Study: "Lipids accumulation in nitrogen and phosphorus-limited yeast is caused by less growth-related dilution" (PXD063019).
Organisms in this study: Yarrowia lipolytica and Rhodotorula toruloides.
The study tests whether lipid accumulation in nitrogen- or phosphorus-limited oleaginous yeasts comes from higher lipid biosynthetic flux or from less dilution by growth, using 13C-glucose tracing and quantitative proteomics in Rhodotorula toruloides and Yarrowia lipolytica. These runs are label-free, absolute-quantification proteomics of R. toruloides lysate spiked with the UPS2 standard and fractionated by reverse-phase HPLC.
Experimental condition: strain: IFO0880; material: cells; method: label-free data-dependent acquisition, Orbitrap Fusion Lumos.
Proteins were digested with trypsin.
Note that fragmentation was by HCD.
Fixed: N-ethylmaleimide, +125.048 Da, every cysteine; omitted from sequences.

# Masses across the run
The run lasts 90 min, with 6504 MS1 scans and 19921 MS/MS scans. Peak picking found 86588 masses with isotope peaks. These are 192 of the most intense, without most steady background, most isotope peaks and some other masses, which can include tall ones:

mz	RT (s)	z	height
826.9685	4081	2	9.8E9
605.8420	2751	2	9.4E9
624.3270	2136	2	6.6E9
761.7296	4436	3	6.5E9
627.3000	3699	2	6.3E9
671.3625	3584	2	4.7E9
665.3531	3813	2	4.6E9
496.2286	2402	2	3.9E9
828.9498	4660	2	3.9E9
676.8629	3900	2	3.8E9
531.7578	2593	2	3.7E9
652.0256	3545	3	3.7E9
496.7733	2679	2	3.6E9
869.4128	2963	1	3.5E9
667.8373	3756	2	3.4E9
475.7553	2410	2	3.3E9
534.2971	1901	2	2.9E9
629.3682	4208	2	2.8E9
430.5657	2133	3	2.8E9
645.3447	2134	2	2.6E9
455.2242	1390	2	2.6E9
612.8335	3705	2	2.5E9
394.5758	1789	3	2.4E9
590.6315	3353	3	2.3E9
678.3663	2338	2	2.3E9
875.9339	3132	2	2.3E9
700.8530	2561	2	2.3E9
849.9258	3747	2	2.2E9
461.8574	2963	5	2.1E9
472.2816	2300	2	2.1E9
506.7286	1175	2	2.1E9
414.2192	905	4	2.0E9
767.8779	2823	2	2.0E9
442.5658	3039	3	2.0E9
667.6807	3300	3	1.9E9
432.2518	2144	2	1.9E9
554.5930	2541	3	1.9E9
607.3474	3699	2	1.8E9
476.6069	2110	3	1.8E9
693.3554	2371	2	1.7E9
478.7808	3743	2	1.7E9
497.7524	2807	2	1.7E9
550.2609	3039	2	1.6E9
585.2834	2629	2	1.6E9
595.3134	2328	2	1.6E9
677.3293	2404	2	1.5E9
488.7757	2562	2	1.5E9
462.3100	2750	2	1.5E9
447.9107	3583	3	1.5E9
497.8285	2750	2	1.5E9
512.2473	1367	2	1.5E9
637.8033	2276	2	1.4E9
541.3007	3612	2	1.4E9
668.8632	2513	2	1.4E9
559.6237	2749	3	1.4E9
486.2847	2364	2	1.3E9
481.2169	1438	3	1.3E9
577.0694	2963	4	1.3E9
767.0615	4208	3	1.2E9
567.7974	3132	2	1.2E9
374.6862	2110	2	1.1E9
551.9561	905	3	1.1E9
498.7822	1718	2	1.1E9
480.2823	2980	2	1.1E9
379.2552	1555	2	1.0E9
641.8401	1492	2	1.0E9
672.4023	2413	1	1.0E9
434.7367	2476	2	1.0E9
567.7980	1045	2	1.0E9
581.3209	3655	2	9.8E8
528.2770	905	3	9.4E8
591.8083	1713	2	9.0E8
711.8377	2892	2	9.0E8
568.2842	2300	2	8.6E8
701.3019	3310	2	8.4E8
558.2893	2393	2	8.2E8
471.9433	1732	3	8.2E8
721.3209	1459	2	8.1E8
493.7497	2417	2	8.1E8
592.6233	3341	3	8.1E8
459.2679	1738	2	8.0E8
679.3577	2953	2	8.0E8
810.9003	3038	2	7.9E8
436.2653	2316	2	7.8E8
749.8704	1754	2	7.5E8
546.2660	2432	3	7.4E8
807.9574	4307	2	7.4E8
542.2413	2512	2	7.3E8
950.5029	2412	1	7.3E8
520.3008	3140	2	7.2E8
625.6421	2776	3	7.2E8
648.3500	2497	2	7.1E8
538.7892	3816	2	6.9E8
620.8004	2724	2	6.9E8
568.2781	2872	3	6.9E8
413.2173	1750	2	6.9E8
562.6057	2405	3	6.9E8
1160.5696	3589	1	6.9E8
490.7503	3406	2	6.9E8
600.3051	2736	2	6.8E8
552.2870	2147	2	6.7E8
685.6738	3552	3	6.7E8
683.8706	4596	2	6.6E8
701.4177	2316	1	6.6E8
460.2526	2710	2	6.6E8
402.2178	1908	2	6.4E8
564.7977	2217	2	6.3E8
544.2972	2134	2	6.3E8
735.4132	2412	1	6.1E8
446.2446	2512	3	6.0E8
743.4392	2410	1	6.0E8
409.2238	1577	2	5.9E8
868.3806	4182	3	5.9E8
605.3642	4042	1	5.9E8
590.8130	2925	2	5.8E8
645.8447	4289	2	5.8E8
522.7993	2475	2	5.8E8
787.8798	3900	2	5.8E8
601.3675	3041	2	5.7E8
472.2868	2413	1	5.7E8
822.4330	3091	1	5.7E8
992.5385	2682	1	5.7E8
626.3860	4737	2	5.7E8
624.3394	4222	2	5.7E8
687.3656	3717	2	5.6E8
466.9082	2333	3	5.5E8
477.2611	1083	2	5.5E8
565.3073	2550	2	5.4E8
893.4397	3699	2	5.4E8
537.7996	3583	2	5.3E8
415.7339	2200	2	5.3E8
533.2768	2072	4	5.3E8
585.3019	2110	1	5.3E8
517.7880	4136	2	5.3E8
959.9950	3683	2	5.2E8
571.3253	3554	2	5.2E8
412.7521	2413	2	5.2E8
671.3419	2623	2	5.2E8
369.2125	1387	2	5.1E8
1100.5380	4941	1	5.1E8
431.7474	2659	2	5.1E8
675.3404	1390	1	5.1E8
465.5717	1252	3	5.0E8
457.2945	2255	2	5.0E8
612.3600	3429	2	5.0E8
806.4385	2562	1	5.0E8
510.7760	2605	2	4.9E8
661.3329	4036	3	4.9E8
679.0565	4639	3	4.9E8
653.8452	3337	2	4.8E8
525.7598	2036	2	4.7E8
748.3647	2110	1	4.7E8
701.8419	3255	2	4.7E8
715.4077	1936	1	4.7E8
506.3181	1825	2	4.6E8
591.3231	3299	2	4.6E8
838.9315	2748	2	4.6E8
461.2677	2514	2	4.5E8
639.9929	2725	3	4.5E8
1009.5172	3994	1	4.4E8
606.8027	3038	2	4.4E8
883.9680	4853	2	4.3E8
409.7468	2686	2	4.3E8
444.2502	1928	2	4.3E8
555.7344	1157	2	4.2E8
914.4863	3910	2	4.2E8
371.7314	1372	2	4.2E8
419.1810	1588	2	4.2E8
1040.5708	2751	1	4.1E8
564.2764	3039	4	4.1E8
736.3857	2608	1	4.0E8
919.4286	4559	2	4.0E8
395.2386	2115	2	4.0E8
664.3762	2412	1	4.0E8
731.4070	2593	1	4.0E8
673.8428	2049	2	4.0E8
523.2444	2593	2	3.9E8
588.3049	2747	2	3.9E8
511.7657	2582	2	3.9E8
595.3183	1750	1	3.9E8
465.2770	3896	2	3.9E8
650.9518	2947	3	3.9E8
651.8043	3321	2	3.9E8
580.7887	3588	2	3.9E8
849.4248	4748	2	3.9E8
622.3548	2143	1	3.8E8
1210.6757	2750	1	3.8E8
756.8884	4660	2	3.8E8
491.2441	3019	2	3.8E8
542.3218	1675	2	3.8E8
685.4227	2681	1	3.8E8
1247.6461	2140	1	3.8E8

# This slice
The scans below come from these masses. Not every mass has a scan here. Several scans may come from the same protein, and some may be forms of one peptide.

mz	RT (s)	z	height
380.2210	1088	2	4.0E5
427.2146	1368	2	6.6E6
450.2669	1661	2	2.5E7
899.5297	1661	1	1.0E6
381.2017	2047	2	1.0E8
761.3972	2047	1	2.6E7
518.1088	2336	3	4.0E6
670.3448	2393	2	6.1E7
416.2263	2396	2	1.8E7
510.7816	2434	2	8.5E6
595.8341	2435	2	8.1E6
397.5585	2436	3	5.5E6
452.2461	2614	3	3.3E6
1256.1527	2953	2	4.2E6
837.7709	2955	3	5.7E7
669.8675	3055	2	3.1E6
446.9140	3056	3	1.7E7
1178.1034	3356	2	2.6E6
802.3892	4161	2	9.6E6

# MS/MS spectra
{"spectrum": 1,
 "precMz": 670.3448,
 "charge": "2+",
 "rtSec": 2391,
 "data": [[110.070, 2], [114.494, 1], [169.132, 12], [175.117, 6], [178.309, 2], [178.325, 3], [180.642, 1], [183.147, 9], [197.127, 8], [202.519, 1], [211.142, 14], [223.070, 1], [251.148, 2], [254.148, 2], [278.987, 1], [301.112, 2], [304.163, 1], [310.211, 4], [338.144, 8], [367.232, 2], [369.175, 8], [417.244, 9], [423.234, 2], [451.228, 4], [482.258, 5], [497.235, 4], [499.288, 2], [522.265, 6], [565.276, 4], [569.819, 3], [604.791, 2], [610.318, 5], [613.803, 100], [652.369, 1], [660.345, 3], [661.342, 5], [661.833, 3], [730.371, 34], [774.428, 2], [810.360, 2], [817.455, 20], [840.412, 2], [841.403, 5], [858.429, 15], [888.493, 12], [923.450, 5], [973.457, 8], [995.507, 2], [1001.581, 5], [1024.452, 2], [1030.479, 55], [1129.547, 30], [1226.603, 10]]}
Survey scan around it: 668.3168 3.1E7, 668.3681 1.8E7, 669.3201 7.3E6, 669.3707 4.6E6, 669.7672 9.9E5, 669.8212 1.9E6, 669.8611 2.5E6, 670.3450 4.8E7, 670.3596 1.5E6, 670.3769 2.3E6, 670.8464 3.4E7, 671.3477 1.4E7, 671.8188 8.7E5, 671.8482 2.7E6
Best hit: IPVGDQPTDIER - high, 99%
Fragment ions: 169.132: int(PV-CO), 175.117: y1, 183.147: a2, 197.127: int(PV), 211.142: b2, 254.148: int(PVG), 301.112: int(GDQ), 304.163: y2, 310.211: b3, 367.232: b4, 369.175: int(PVGD), 417.244: y3, 482.258: b5, 497.235: int(PVGDQ), 565.276: y10++, 604.791: y11-H2O++, 610.318: b6, 613.803: y11++, 661.342: parent-H2O++, 661.833: parent-NH3++, 730.371: y6, 840.412: y7-H2O, 841.403: y7-NH3, 858.429: y7, 923.450: b9, 973.457: y8, 1030.479: y9, 1129.547: y10, 1226.603: y11

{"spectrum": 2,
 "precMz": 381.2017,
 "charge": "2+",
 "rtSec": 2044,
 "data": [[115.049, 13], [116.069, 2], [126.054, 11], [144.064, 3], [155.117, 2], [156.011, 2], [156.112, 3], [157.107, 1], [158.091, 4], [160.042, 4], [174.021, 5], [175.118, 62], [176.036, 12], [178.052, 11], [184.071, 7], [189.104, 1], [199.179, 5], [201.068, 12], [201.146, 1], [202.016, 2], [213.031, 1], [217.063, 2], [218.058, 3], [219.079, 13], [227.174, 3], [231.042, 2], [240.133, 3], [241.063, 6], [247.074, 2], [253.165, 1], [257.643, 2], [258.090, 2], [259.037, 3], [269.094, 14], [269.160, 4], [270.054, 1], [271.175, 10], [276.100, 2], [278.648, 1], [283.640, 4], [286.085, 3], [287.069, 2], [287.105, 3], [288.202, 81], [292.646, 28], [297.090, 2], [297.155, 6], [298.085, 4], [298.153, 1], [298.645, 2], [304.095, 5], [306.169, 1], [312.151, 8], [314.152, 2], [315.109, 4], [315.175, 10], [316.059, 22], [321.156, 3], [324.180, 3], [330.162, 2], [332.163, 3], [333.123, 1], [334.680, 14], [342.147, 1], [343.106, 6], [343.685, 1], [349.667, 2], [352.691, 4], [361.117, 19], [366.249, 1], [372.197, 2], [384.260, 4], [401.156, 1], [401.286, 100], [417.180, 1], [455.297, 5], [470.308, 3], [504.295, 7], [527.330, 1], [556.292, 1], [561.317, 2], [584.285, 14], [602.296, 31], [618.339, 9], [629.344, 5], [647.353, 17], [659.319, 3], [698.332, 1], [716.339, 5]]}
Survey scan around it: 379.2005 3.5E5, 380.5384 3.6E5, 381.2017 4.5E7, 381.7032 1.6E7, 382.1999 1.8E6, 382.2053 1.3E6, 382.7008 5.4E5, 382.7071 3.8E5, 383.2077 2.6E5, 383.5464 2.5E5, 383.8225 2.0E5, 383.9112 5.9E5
Best hit: GGMDLLR - fairly high, 95%
Fragment ions: 115.049: b2, 157.107: y1-H2O, 158.091: y1-NH3, 175.118: y1, 199.179: int(LL-CO), 219.079: int(MD-CO), 227.174: int(LL), 247.074: int(MD), 271.175: y2-NH3, 288.202: y2, 304.095: int(GMD), 315.175: y5-H2O++, 324.180: y5++, 333.123: a4, 343.106: b4-H2O, 343.685: y6-H2O++, 352.691: y6++, 361.117: b4, 372.197: parent-H2O++, 384.260: y3-NH3, 401.286: y3, 417.180: int(GMDL), 629.344: y5-H2O, 647.353: y5

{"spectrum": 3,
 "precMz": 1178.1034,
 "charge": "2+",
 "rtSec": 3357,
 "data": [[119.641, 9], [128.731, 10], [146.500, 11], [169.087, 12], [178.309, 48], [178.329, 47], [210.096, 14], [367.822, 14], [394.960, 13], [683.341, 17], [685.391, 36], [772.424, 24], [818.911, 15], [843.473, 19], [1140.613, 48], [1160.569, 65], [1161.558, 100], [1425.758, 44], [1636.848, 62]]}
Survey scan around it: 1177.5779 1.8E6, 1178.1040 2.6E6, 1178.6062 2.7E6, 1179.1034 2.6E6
Best hit: TSVVSASSPNPTSPSLASPVVEGGK - fairly high, 90%
Fragment ions: 685.391: y7, 772.424: y8, 843.473: y9, 1140.613: y12, 1425.758: y15, 1636.848: y17

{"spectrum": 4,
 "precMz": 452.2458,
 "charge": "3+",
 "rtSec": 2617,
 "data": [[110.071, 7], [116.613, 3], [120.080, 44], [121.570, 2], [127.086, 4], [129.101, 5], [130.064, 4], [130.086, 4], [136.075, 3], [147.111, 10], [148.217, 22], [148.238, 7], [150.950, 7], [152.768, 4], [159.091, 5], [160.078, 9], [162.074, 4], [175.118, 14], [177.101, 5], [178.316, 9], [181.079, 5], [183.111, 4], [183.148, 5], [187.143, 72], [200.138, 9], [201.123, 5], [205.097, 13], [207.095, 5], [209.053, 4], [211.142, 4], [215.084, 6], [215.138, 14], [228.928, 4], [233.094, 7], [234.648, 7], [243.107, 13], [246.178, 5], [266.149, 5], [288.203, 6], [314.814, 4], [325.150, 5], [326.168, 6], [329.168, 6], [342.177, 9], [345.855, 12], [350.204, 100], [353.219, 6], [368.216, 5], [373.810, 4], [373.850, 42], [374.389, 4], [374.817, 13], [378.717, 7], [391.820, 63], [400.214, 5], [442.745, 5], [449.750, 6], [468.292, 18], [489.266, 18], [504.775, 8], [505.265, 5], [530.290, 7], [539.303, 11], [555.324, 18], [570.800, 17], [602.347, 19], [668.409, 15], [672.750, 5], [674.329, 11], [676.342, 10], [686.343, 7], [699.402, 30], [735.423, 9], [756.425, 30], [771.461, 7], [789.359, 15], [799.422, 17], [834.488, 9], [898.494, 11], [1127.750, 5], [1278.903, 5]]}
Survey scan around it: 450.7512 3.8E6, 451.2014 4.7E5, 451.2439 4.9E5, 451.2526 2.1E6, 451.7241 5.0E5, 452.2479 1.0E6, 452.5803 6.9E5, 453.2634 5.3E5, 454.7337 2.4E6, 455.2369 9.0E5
Best hit: TLNQVLM(+15.99)NHIR - high, 99%
Fragment ions: 110.071: H immonium, 175.118: y1, 187.143: a2, 215.138: b2, 288.203: y2, 368.216: y6-CH4SO++, 400.214: y6++, 449.750: y7++, 505.265: y8-NH3++, 539.303: y4, 570.800: y9++, 686.343: y5, 735.423: y6-CH4SO, 799.422: y6, 834.488: y7-CH4SO, 898.494: y7

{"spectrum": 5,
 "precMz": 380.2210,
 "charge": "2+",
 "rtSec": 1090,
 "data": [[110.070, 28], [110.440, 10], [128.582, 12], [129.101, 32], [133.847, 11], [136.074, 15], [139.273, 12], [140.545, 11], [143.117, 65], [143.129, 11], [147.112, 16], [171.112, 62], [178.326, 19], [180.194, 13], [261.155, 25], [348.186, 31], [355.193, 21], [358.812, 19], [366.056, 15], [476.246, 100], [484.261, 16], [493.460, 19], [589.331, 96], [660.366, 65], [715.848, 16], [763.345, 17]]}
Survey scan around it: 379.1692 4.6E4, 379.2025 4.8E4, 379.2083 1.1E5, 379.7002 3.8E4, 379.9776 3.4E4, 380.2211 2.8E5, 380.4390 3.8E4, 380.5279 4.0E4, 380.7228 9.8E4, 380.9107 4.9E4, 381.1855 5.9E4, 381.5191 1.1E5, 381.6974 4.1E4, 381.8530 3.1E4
Best hit: VAIGASGGK - high, 99%
Fragment ions: 129.101: y1-H2O, 143.117: a2, 147.112: y1, 171.112: b2, 261.155: y3, 348.186: y4, 476.246: y6, 589.331: y7, 660.366: y8

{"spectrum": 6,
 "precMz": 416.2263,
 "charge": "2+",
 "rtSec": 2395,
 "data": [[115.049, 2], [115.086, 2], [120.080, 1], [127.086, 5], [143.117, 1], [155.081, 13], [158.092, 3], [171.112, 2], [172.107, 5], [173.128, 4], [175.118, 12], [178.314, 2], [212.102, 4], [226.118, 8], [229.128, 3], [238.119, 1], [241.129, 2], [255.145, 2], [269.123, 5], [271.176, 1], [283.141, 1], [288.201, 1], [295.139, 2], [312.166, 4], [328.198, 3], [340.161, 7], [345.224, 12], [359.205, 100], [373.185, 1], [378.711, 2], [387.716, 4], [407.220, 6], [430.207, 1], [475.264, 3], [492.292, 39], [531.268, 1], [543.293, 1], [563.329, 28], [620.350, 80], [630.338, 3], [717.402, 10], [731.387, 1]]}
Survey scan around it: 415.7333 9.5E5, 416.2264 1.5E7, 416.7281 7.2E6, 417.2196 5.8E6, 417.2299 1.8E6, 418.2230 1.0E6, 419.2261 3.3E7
Best hit: GGPGAFGIR - high, 99%
Fragment ions: 115.049: b2, 120.080: F immonium, 127.086: int(GP-CO), 143.117: int(GI-CO), 155.081: int(GP), 158.092: y1-NH3, 171.112: int(GI), 175.118: y1, 212.102: b3, 226.118: int(PGA), 241.129: a4, 269.123: b4, 271.176: y2-NH3, 283.141: int(GPGA), 288.201: y2, 312.166: a5, 328.198: y3-NH3, 340.161: b5, 345.224: y3, 359.205: y7++, 373.185: int(PGAF), 387.716: y8++, 407.220: parent-H2O++, 430.207: int(PGAFG), 475.264: y4-NH3, 492.292: y4, 543.293: int(PGAFGI), 563.329: y5, 620.350: y6, 717.402: y7

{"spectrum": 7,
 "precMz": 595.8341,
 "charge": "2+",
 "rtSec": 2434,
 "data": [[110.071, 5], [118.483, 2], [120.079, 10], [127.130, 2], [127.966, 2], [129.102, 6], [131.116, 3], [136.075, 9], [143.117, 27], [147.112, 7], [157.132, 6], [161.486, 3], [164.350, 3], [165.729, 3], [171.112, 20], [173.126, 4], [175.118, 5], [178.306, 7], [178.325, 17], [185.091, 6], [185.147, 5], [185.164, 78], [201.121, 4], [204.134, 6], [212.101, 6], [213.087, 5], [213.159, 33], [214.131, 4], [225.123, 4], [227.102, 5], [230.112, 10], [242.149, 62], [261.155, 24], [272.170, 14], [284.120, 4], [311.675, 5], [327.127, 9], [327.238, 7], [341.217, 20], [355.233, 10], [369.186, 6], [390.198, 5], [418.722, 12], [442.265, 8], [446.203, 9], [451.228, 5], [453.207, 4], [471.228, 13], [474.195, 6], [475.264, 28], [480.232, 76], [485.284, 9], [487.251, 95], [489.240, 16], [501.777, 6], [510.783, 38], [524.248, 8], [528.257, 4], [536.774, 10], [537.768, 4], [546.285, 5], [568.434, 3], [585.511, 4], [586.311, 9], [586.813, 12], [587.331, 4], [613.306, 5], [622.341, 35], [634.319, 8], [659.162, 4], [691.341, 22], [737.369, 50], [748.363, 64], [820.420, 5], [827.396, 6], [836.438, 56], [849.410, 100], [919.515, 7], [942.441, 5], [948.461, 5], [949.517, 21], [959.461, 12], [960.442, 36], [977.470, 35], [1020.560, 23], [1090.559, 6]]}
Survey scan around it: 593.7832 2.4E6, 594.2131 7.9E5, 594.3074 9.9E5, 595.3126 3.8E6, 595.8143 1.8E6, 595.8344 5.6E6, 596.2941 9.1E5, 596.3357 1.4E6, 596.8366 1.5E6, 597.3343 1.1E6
Best hit: GIALVDHNVPR - high, 99%
Fragment ions: 110.071: H immonium, 143.117: a2, 171.112: b2, 175.118: y1, 242.149: b3, 272.170: y2, 311.675: y5++, 327.238: a4, 355.233: b4, 369.186: y6++, 418.722: y7++, 475.264: y8++, 485.284: y4, 501.777: y9-H2O++, 510.783: y9++, 587.331: parent-NH3++, 622.341: y5, 737.369: y6, 820.420: b8, 836.438: y7, 949.517: y8, 1020.560: y9
Probable second peptide in the scan: VLQTGGFPEGGK, 2+, precursor 595.31. Ions: 147.112: y1, 204.134: y2, 213.159: b2, 261.155: y3, 341.217: b3, 390.198: y4, 442.265: b4, 487.251: y5, 634.319: y6, 691.341: y7, 748.363: y8, 849.410: y9, 977.470: y10, 1090.559: y11

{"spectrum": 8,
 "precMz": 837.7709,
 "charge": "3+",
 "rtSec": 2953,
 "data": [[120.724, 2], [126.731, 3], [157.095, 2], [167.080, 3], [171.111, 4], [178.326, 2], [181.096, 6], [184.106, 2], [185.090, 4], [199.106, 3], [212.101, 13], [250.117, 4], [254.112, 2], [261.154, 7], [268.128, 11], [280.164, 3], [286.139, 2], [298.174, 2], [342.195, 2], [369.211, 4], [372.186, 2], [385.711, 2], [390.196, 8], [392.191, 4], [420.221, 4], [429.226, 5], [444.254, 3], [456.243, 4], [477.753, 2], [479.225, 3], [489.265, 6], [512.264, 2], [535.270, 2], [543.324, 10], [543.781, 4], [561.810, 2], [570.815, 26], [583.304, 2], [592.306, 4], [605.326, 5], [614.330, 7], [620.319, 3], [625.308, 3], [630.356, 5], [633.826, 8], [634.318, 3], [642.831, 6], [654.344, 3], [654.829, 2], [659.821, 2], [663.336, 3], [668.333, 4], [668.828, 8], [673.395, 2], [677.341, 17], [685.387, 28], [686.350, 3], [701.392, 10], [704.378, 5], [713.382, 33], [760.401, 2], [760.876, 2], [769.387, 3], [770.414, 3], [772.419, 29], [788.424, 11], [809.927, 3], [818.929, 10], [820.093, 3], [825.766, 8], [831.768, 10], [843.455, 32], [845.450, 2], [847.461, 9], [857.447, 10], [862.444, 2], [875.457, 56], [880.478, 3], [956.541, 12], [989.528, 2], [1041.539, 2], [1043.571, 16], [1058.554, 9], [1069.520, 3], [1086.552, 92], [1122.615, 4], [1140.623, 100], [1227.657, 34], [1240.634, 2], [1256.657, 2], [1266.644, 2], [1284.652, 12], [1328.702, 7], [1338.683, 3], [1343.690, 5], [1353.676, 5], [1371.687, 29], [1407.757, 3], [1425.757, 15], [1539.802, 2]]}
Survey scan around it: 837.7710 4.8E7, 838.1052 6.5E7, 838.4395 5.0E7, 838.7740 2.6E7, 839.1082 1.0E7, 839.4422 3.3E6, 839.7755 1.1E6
Compared with scan 3, this peptide measures about 156.10 Da heavier. Shared peaks include that scan's y7, y8, y9, y12 and y15.
Best hit: RTSVVSASSPNPTSPSLASPVVEGGK - high, 99%
Fragment ions: 157.095: int(SP-CO), 167.080: int(SP-H2O), 171.111: int(PT-CO), 181.096: int(PT-H2O), 184.106: int(PN-CO), 185.090: int(SP), 199.106: int(PT), 212.101: int(PN), 261.154: y3, 268.128: int(PTS-H2O), 280.164: int(PSL-H2O), 286.139: int(PTS), 298.174: int(PSL), 342.195: b7-H2O++, 369.211: int(PSLA), 372.186: y4-H2O, 385.711: b8-H2O++, 390.196: y4, 429.226: b9-H2O++, 444.254: b4, 456.243: int(PSLAS), 477.753: b10-H2O++, 489.265: y5, 535.270: b11-NH3++, 543.324: b5, 543.781: b11++, 561.810: y12-H2O++, 570.815: y12++, 583.304: b12-H2O++, 592.306: b12++, 605.326: y13-H2O++, 614.330: y13++, 630.356: b6, 633.826: b13-H2O++, 634.318: b13-NH3++, 642.831: b13++, 673.395: a7, 677.341: b14-H2O++, 685.387: y7, 686.350: b14++, 701.392: b7, 704.378: y15-H2O++, 713.382: y15++, 769.387: b16-H2O++, 772.419: y8, 788.424: b8, 809.927: y17-H2O++, 818.929: y17++, 831.768: parent-H2O+++, 843.455: y9, 847.461: a9, 857.447: b9-H2O, 862.444: y18++, 875.457: b9, 956.541: y10, 1043.571: y11, 1058.554: a11, 1069.520: b11-NH3, 1086.552: b11, 1122.615: y12-H2O, 1140.623: y12, 1227.657: y13, 1256.657: a13, 1266.644: b13-H2O, 1284.652: b13, 1328.702: y14, 1343.690: a14, 1353.676: b14-H2O, 1371.687: b14, 1407.757: y15-H2O, 1425.757: y15, 1539.802: y16

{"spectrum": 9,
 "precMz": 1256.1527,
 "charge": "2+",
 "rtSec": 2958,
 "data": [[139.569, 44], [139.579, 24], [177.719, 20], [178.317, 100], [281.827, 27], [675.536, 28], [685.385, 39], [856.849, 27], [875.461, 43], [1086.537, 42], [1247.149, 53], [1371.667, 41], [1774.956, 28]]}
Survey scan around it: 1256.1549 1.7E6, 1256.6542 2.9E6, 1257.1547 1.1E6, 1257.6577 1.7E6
The same neutral mass as scan 8, in a different charge state and at about the same time. Recurring here: that scan's b9, b11, b14 and y7.
Best hit: RTSVVSASSPNPTSPSLASPVVEGGK - low, 60%
Fragment ions: 685.385: y7, 875.461: b9, 1086.537: b11, 1247.149: parent-H2O++, 1371.667: b14

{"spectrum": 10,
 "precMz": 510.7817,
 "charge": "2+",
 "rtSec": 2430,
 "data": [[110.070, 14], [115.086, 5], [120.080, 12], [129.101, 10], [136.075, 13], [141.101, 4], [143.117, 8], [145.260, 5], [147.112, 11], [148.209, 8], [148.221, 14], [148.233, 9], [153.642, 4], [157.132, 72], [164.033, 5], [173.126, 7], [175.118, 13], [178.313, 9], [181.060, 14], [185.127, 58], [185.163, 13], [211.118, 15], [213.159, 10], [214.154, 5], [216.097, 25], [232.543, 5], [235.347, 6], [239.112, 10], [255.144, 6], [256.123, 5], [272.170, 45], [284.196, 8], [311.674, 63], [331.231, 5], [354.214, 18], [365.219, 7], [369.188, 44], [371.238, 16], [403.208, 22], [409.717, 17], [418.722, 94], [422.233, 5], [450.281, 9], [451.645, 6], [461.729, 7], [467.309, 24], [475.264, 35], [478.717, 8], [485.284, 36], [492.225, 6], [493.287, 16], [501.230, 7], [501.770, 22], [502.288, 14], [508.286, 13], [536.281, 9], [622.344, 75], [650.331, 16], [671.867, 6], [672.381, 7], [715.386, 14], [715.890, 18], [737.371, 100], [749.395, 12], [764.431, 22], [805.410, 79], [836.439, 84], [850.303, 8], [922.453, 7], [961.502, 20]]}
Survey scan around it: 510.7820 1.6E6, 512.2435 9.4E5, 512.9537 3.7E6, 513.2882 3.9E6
Relative to scan 7, this peptide measures about 170.10 Da lighter. The two peak together, so the shorter may have broken off the longer in the ion source. The peaks in common include that scan's y4, y5, y5++, y6, y6++, y7, y7++ and y8++. Shifted by that mass: that scan's b4 to 185.127 (b2 here), b8 to 650.331 (b6 here).
Best hit: ALVDHNVPR - high, 99%
Fragment ions: 110.070: H immonium, 157.132: a2, 175.118: y1, 185.127: b2, 185.163: int(LV-CO), 213.159: int(LV), 255.144: y2-NH3, 272.170: y2, 284.196: b3, 311.674: y5++, 354.214: y3-NH3, 369.188: y6++, 371.238: y3, 409.717: y7-H2O++, 418.722: y7++, 475.264: y8++, 485.284: y4, 501.770: parent-H2O++, 508.286: a5, 536.281: b5, 622.344: y5, 650.331: b6, 737.371: y6, 749.395: b7, 836.439: y7

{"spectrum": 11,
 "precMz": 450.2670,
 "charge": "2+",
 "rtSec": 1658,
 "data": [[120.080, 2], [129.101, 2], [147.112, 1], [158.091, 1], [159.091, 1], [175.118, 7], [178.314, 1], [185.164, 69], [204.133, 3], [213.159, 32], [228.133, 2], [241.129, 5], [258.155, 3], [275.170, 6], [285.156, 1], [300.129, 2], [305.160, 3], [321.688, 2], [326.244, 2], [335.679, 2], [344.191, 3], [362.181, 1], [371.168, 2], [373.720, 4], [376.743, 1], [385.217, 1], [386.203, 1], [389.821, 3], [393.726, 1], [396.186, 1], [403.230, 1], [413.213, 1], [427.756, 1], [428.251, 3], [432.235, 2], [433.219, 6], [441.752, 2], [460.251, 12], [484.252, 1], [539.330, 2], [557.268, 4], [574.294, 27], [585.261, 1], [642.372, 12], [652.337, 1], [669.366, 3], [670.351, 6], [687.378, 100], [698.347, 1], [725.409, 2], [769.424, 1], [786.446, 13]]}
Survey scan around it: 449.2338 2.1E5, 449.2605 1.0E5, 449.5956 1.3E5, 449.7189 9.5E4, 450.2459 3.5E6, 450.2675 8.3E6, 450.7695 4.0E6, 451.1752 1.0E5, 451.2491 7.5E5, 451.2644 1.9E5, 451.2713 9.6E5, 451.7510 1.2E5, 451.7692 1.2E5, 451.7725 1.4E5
Best hit: LVLNGQAGK - high, 98%
Fragment ions: 129.101: y1-H2O, 147.112: y1, 185.164: a2, 204.133: y2, 213.159: b2, 228.133: int(LN), 275.170: y3, 285.156: int(LNG), 300.129: int(NGQ), 326.244: b3, 335.679: y7-NH3++, 344.191: y7++, 371.168: int(NGQA), 385.217: y8-NH3++, 386.203: y4-NH3, 393.726: y8++, 403.230: y4, 413.213: int(LNGQ), 441.752: parent-NH3++, 460.251: y5, 557.268: y6-NH3, 574.294: y6, 670.351: y7-NH3, 687.378: y7, 769.424: y8-NH3, 786.446: y8

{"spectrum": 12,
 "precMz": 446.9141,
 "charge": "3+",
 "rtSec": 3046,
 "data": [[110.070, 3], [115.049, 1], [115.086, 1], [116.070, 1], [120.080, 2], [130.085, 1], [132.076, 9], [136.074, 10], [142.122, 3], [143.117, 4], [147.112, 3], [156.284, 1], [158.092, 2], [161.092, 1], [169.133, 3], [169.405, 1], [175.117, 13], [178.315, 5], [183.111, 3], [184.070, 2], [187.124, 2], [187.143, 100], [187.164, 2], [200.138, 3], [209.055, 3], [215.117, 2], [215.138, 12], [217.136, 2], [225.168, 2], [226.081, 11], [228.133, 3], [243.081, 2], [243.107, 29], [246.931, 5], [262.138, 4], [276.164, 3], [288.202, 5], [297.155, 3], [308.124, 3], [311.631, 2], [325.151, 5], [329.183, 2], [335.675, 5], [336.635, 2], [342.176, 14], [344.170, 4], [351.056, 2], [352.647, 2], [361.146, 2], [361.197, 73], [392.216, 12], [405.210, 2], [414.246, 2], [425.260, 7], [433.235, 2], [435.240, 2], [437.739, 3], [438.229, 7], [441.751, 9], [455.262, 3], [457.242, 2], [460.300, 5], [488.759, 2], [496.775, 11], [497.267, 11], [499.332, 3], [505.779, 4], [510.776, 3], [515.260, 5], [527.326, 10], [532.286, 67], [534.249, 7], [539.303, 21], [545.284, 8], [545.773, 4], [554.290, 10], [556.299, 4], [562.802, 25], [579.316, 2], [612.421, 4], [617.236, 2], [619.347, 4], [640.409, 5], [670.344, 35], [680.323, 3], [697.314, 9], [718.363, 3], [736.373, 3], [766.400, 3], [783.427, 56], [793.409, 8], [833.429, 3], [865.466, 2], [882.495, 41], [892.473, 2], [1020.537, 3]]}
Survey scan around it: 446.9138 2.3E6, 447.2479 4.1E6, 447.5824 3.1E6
Compared with scan 4, the neutral mass is about 16.00 Da lighter. The peaks in common include that scan's b2, y1, y2 and y4. Shifted by that mass, divided by the ion's charge: that scan's y5 to 670.344, y6 to 783.427, y6++ to 392.216, y7 to 882.495, y7++ to 441.751.
Best hit: TLNQVLMNHIR - high, 99%
Fragment ions: 110.070: H immonium, 158.092: y1-NH3, 175.117: y1, 187.143: a2, 200.138: int(LN-CO), 215.138: b2, 228.133: int(LN), 243.107: int(NQ), 288.202: y2, 329.183: b3, 335.675: y5++, 342.176: int(NQV), 392.216: y6++, 425.260: y3, 433.235: y7-NH3++, 441.751: y7++, 455.262: int(LNQV), 457.242: b4, 497.267: y8-NH3++, 505.779: y8++, 539.303: y4, 554.290: y9-NH3++, 562.802: y9++, 619.347: y10++, 670.344: y5, 766.400: y6-NH3, 783.427: y6, 865.466: y7-NH3, 882.495: y7

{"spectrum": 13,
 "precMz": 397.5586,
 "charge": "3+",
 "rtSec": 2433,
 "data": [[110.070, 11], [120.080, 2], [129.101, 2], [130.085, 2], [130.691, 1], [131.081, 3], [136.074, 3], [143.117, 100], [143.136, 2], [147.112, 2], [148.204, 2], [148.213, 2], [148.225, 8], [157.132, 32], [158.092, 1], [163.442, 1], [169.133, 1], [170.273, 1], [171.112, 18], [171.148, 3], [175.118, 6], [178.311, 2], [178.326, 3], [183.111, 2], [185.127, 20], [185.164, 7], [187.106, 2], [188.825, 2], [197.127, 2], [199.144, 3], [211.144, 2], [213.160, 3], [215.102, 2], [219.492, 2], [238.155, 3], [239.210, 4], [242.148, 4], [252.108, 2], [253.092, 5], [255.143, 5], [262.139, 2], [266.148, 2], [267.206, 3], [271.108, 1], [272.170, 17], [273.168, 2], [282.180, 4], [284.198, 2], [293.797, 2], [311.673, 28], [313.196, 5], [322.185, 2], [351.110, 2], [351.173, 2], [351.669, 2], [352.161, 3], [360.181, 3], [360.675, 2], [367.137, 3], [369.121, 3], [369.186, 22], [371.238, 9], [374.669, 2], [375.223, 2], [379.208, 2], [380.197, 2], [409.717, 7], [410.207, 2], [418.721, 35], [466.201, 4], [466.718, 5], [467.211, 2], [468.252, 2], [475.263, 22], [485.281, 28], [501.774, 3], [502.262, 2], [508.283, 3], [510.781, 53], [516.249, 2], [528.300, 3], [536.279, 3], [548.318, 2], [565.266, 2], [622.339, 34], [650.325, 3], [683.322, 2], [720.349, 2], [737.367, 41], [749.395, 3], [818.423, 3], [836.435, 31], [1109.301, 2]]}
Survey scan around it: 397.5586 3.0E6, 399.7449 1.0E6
Same neutral mass as scan 7, in a different charge state and at about the same time. Shared peaks include scan 7's y5, y5++, y6, y6++, y7, y7++, y8++ and y9++.
Best hit: GIALVDHNVPR - high, 99%
Fragment ions: 110.070: H immonium, 143.117: a2, 157.132: int(IA-CO), 158.092: y1-NH3, 169.133: int(VP-CO), 171.112: b2, 175.118: y1, 185.127: int(IA), 185.164: int(LV-CO), 187.106: int(VD-CO), 197.127: int(VP), 213.160: int(LV), 215.102: int(VD), 242.148: b3, 252.108: int(HN), 253.092: int(DH), 255.143: y2-NH3, 272.170: y2, 284.198: int(ALV), 311.673: y5++, 351.173: int(HNV), 352.161: int(VDH), 360.181: y6-H2O++, 360.675: y6-NH3++, 367.137: int(DHN), 369.186: y6++, 371.238: y3, 409.717: y7-H2O++, 410.207: y7-NH3++, 418.721: y7++, 466.201: int(VDHN), 468.252: y4-NH3, 475.263: y8++, 485.281: y4, 501.774: y9-H2O++, 502.262: y9-NH3++, 510.781: y9++, 622.339: y5, 737.367: y6, 818.423: y7-H2O, 836.435: y7

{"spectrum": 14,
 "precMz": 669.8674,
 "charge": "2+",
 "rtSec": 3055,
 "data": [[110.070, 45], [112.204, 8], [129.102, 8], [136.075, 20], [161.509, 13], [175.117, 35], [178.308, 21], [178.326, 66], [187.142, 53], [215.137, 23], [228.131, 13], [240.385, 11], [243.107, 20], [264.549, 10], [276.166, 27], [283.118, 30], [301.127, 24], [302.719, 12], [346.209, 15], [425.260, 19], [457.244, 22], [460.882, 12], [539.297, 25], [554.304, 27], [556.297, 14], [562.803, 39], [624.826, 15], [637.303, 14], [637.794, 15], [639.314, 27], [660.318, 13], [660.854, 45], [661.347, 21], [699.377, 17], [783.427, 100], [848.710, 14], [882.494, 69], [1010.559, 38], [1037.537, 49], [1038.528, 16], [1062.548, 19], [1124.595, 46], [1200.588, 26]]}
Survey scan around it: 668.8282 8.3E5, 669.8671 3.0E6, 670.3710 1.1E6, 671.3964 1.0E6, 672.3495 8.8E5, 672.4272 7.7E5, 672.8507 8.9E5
The same neutral mass as scan 12, in a different charge state and at about the same time. Shared peaks include that scan's b2, b4, y1, y3, y4, y6, y7 and y9++.
Best hit: TLNQVLMNHIR - high, 99%
Fragment ions: 110.070: H immonium, 175.117: y1, 187.142: a2, 215.137: b2, 228.131: int(LN), 243.107: int(NQ), 425.260: y3, 457.244: b4, 539.297: y4, 562.803: y9++, 660.854: parent-H2O++, 661.347: parent-NH3++, 783.427: y6, 882.494: y7, 1010.559: y8, 1124.595: y9

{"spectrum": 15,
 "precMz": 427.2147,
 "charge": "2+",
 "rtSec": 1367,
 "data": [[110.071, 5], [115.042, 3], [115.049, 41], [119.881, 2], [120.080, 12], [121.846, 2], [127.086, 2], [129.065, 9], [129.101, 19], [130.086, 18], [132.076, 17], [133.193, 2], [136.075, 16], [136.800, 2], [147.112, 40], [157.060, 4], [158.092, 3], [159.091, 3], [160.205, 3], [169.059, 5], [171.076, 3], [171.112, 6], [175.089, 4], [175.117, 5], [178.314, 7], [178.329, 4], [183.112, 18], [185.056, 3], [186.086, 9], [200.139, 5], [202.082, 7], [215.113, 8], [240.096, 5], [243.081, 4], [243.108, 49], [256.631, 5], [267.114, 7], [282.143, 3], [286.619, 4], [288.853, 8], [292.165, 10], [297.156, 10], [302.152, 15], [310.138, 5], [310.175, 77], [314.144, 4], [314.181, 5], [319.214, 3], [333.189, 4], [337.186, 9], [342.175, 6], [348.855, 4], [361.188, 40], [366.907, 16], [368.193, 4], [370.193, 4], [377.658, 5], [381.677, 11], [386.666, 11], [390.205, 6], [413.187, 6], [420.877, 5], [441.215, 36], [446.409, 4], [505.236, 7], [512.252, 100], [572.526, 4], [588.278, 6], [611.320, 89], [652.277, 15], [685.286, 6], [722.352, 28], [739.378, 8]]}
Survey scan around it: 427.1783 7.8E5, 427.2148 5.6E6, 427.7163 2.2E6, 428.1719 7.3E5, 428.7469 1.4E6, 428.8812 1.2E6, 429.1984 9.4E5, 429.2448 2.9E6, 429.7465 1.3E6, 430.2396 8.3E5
Best hit: GGQVAMYK - high, 99%
Fragment ions: 115.049: b2, 129.101: y1-H2O, 130.086: y1-NH3, 136.075: Y immonium, 147.112: y1, 158.092: int(GQ-CO), 171.112: int(VA), 186.086: int(GQ), 215.113: a3, 243.108: b3, 256.631: y4++, 292.165: y2-H2O, 302.152: int(VAM), 310.175: y2, 314.181: a4, 342.175: b4, 370.193: y6++, 441.215: y3, 512.252: y4, 611.320: y5, 722.352: y6-NH3, 739.378: y6

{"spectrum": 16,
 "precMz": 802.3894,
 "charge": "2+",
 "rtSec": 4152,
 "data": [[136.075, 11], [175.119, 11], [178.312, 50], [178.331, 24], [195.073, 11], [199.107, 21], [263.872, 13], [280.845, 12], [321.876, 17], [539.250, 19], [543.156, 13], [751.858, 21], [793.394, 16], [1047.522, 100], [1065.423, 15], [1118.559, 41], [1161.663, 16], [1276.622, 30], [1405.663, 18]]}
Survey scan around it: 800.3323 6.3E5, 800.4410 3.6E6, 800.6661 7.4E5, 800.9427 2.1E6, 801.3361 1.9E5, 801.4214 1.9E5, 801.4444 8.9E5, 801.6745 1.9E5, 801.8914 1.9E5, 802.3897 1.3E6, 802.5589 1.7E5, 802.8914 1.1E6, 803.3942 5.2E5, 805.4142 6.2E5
Best hit: TPEGTAPEWFAIER - fairly high, 90%
Fragment ions: 175.119: y1, 199.107: b2, 539.250: b6-H2O, 751.858: y13++, 1047.522: y8, 1118.559: y9, 1276.622: y11, 1405.663: y12

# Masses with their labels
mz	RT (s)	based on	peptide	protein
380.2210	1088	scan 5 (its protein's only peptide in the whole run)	VAIGASGGK	BY PROTMAP: gi|472582354|gb|EMS20046.1| cytoplasmic tRNA 2-thiolation protein 1 [Rhodosporidium toruloides NP11] gi|647400259|emb|CDR45560.1| RHTO0S11e01992g1_1 [Rhodosporidium toruloides] (A0A0K3C7R6) (rests on one peptide)
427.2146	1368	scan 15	GGQVAMYK	BY PROTMAP: gi|342319120|gb|EGU11071.1| PH domain-containing protein [Rhodotorula glutinis ATCC 204091] (A0A0K3CA95)
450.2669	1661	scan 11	LVLNGQAGK	fumarate reductase (NADH) (A0A2S9ZWR0)
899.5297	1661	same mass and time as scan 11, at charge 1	LVLNGQAGK	fumarate reductase (NADH) (A0A2S9ZWR0)
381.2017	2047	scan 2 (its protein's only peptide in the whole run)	GGMDLLR	Uncharacterized protein (A0A511KCX8) (rests on one peptide)
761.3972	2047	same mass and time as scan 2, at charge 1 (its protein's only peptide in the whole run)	GGMDLLR	Uncharacterized protein (A0A511KCX8) (rests on one peptide)
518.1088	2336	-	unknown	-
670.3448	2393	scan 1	IPVGDQPTDIER	dynamin GTPase (A0A0K3CK64)
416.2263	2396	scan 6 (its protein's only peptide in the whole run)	GGPGAFGIR	BY PROTMAP: gi|472584504|gb|EMS22098.1| histone deacetylase complex subunit SAP18 [Rhodosporidium toruloides NP11] gi|647395155|emb|CDR36371.1| RHTO0S02e01222g1_1 [Rhodosporidium toruloides] (A0A0K3CQX6) (rests on one peptide)
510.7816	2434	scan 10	ALVDHNVPR	DDH domain-containing protein (A0A2T0A1E4)
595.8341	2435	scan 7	GIALVDHNVPR	DDH domain-containing protein (A0A2T0A1E4)
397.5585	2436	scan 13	GIALVDHNVPR	DDH domain-containing protein (A0A2T0A1E4)
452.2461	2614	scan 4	TLNQVLM(+15.99)NHIR	dynamin GTPase (A0A0K3CK64)
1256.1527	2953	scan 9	RTSVVSASSPNPTSPSLASPVVEGGK (uncertain)	BY PROTMAP: gi|342319120|gb|EGU11071.1| PH domain-containing protein [Rhodotorula glutinis ATCC 204091] (A0A0K3CA95), if the peptide is right
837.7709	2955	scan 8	RTSVVSASSPNPTSPSLASPVVEGGK	BY PROTMAP: gi|342319120|gb|EGU11071.1| PH domain-containing protein [Rhodotorula glutinis ATCC 204091] (A0A0K3CA95)
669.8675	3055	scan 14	TLNQVLMNHIR	dynamin GTPase (A0A0K3CK64)
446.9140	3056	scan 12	TLNQVLMNHIR	dynamin GTPase (A0A0K3CK64)
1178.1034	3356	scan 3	TSVVSASSPNPTSPSLASPVVEGGK	BY PROTMAP: gi|342319120|gb|EGU11071.1| PH domain-containing protein [Rhodotorula glutinis ATCC 204091] (A0A0K3CA95)
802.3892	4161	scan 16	TPEGTAPEWFAIER	DDH domain-containing protein (A0A2T0A1E4)

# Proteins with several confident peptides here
- Scans 1, 4, 12 and 14: 2 peptides of dynamin GTPase (FGENESH: predicted gene_9.12, A0A0K3CK64). These scans cover residues 178-189 and 315-325 of its 862 residues.
- Scans 3, 8 and 15: 3 peptides of BY PROTMAP: gi|342319120|gb|EGU11071.1| PH domain-containing protein [Rhodotorula glutinis ATCC 204091] (FGENESH: predicted gene_3.80, A0A0K3CA95). These scans cover residues 220-227 and 634-659 of its 1185 residues. Scan 9 may belong here too.
- Scans 7, 10, 13 and 16: 3 peptides of DDH domain-containing protein (AAT19DRAFT_9935, A0A2T0A1E4). These scans cover residues 174-184 and 375-388 of its 495 residues.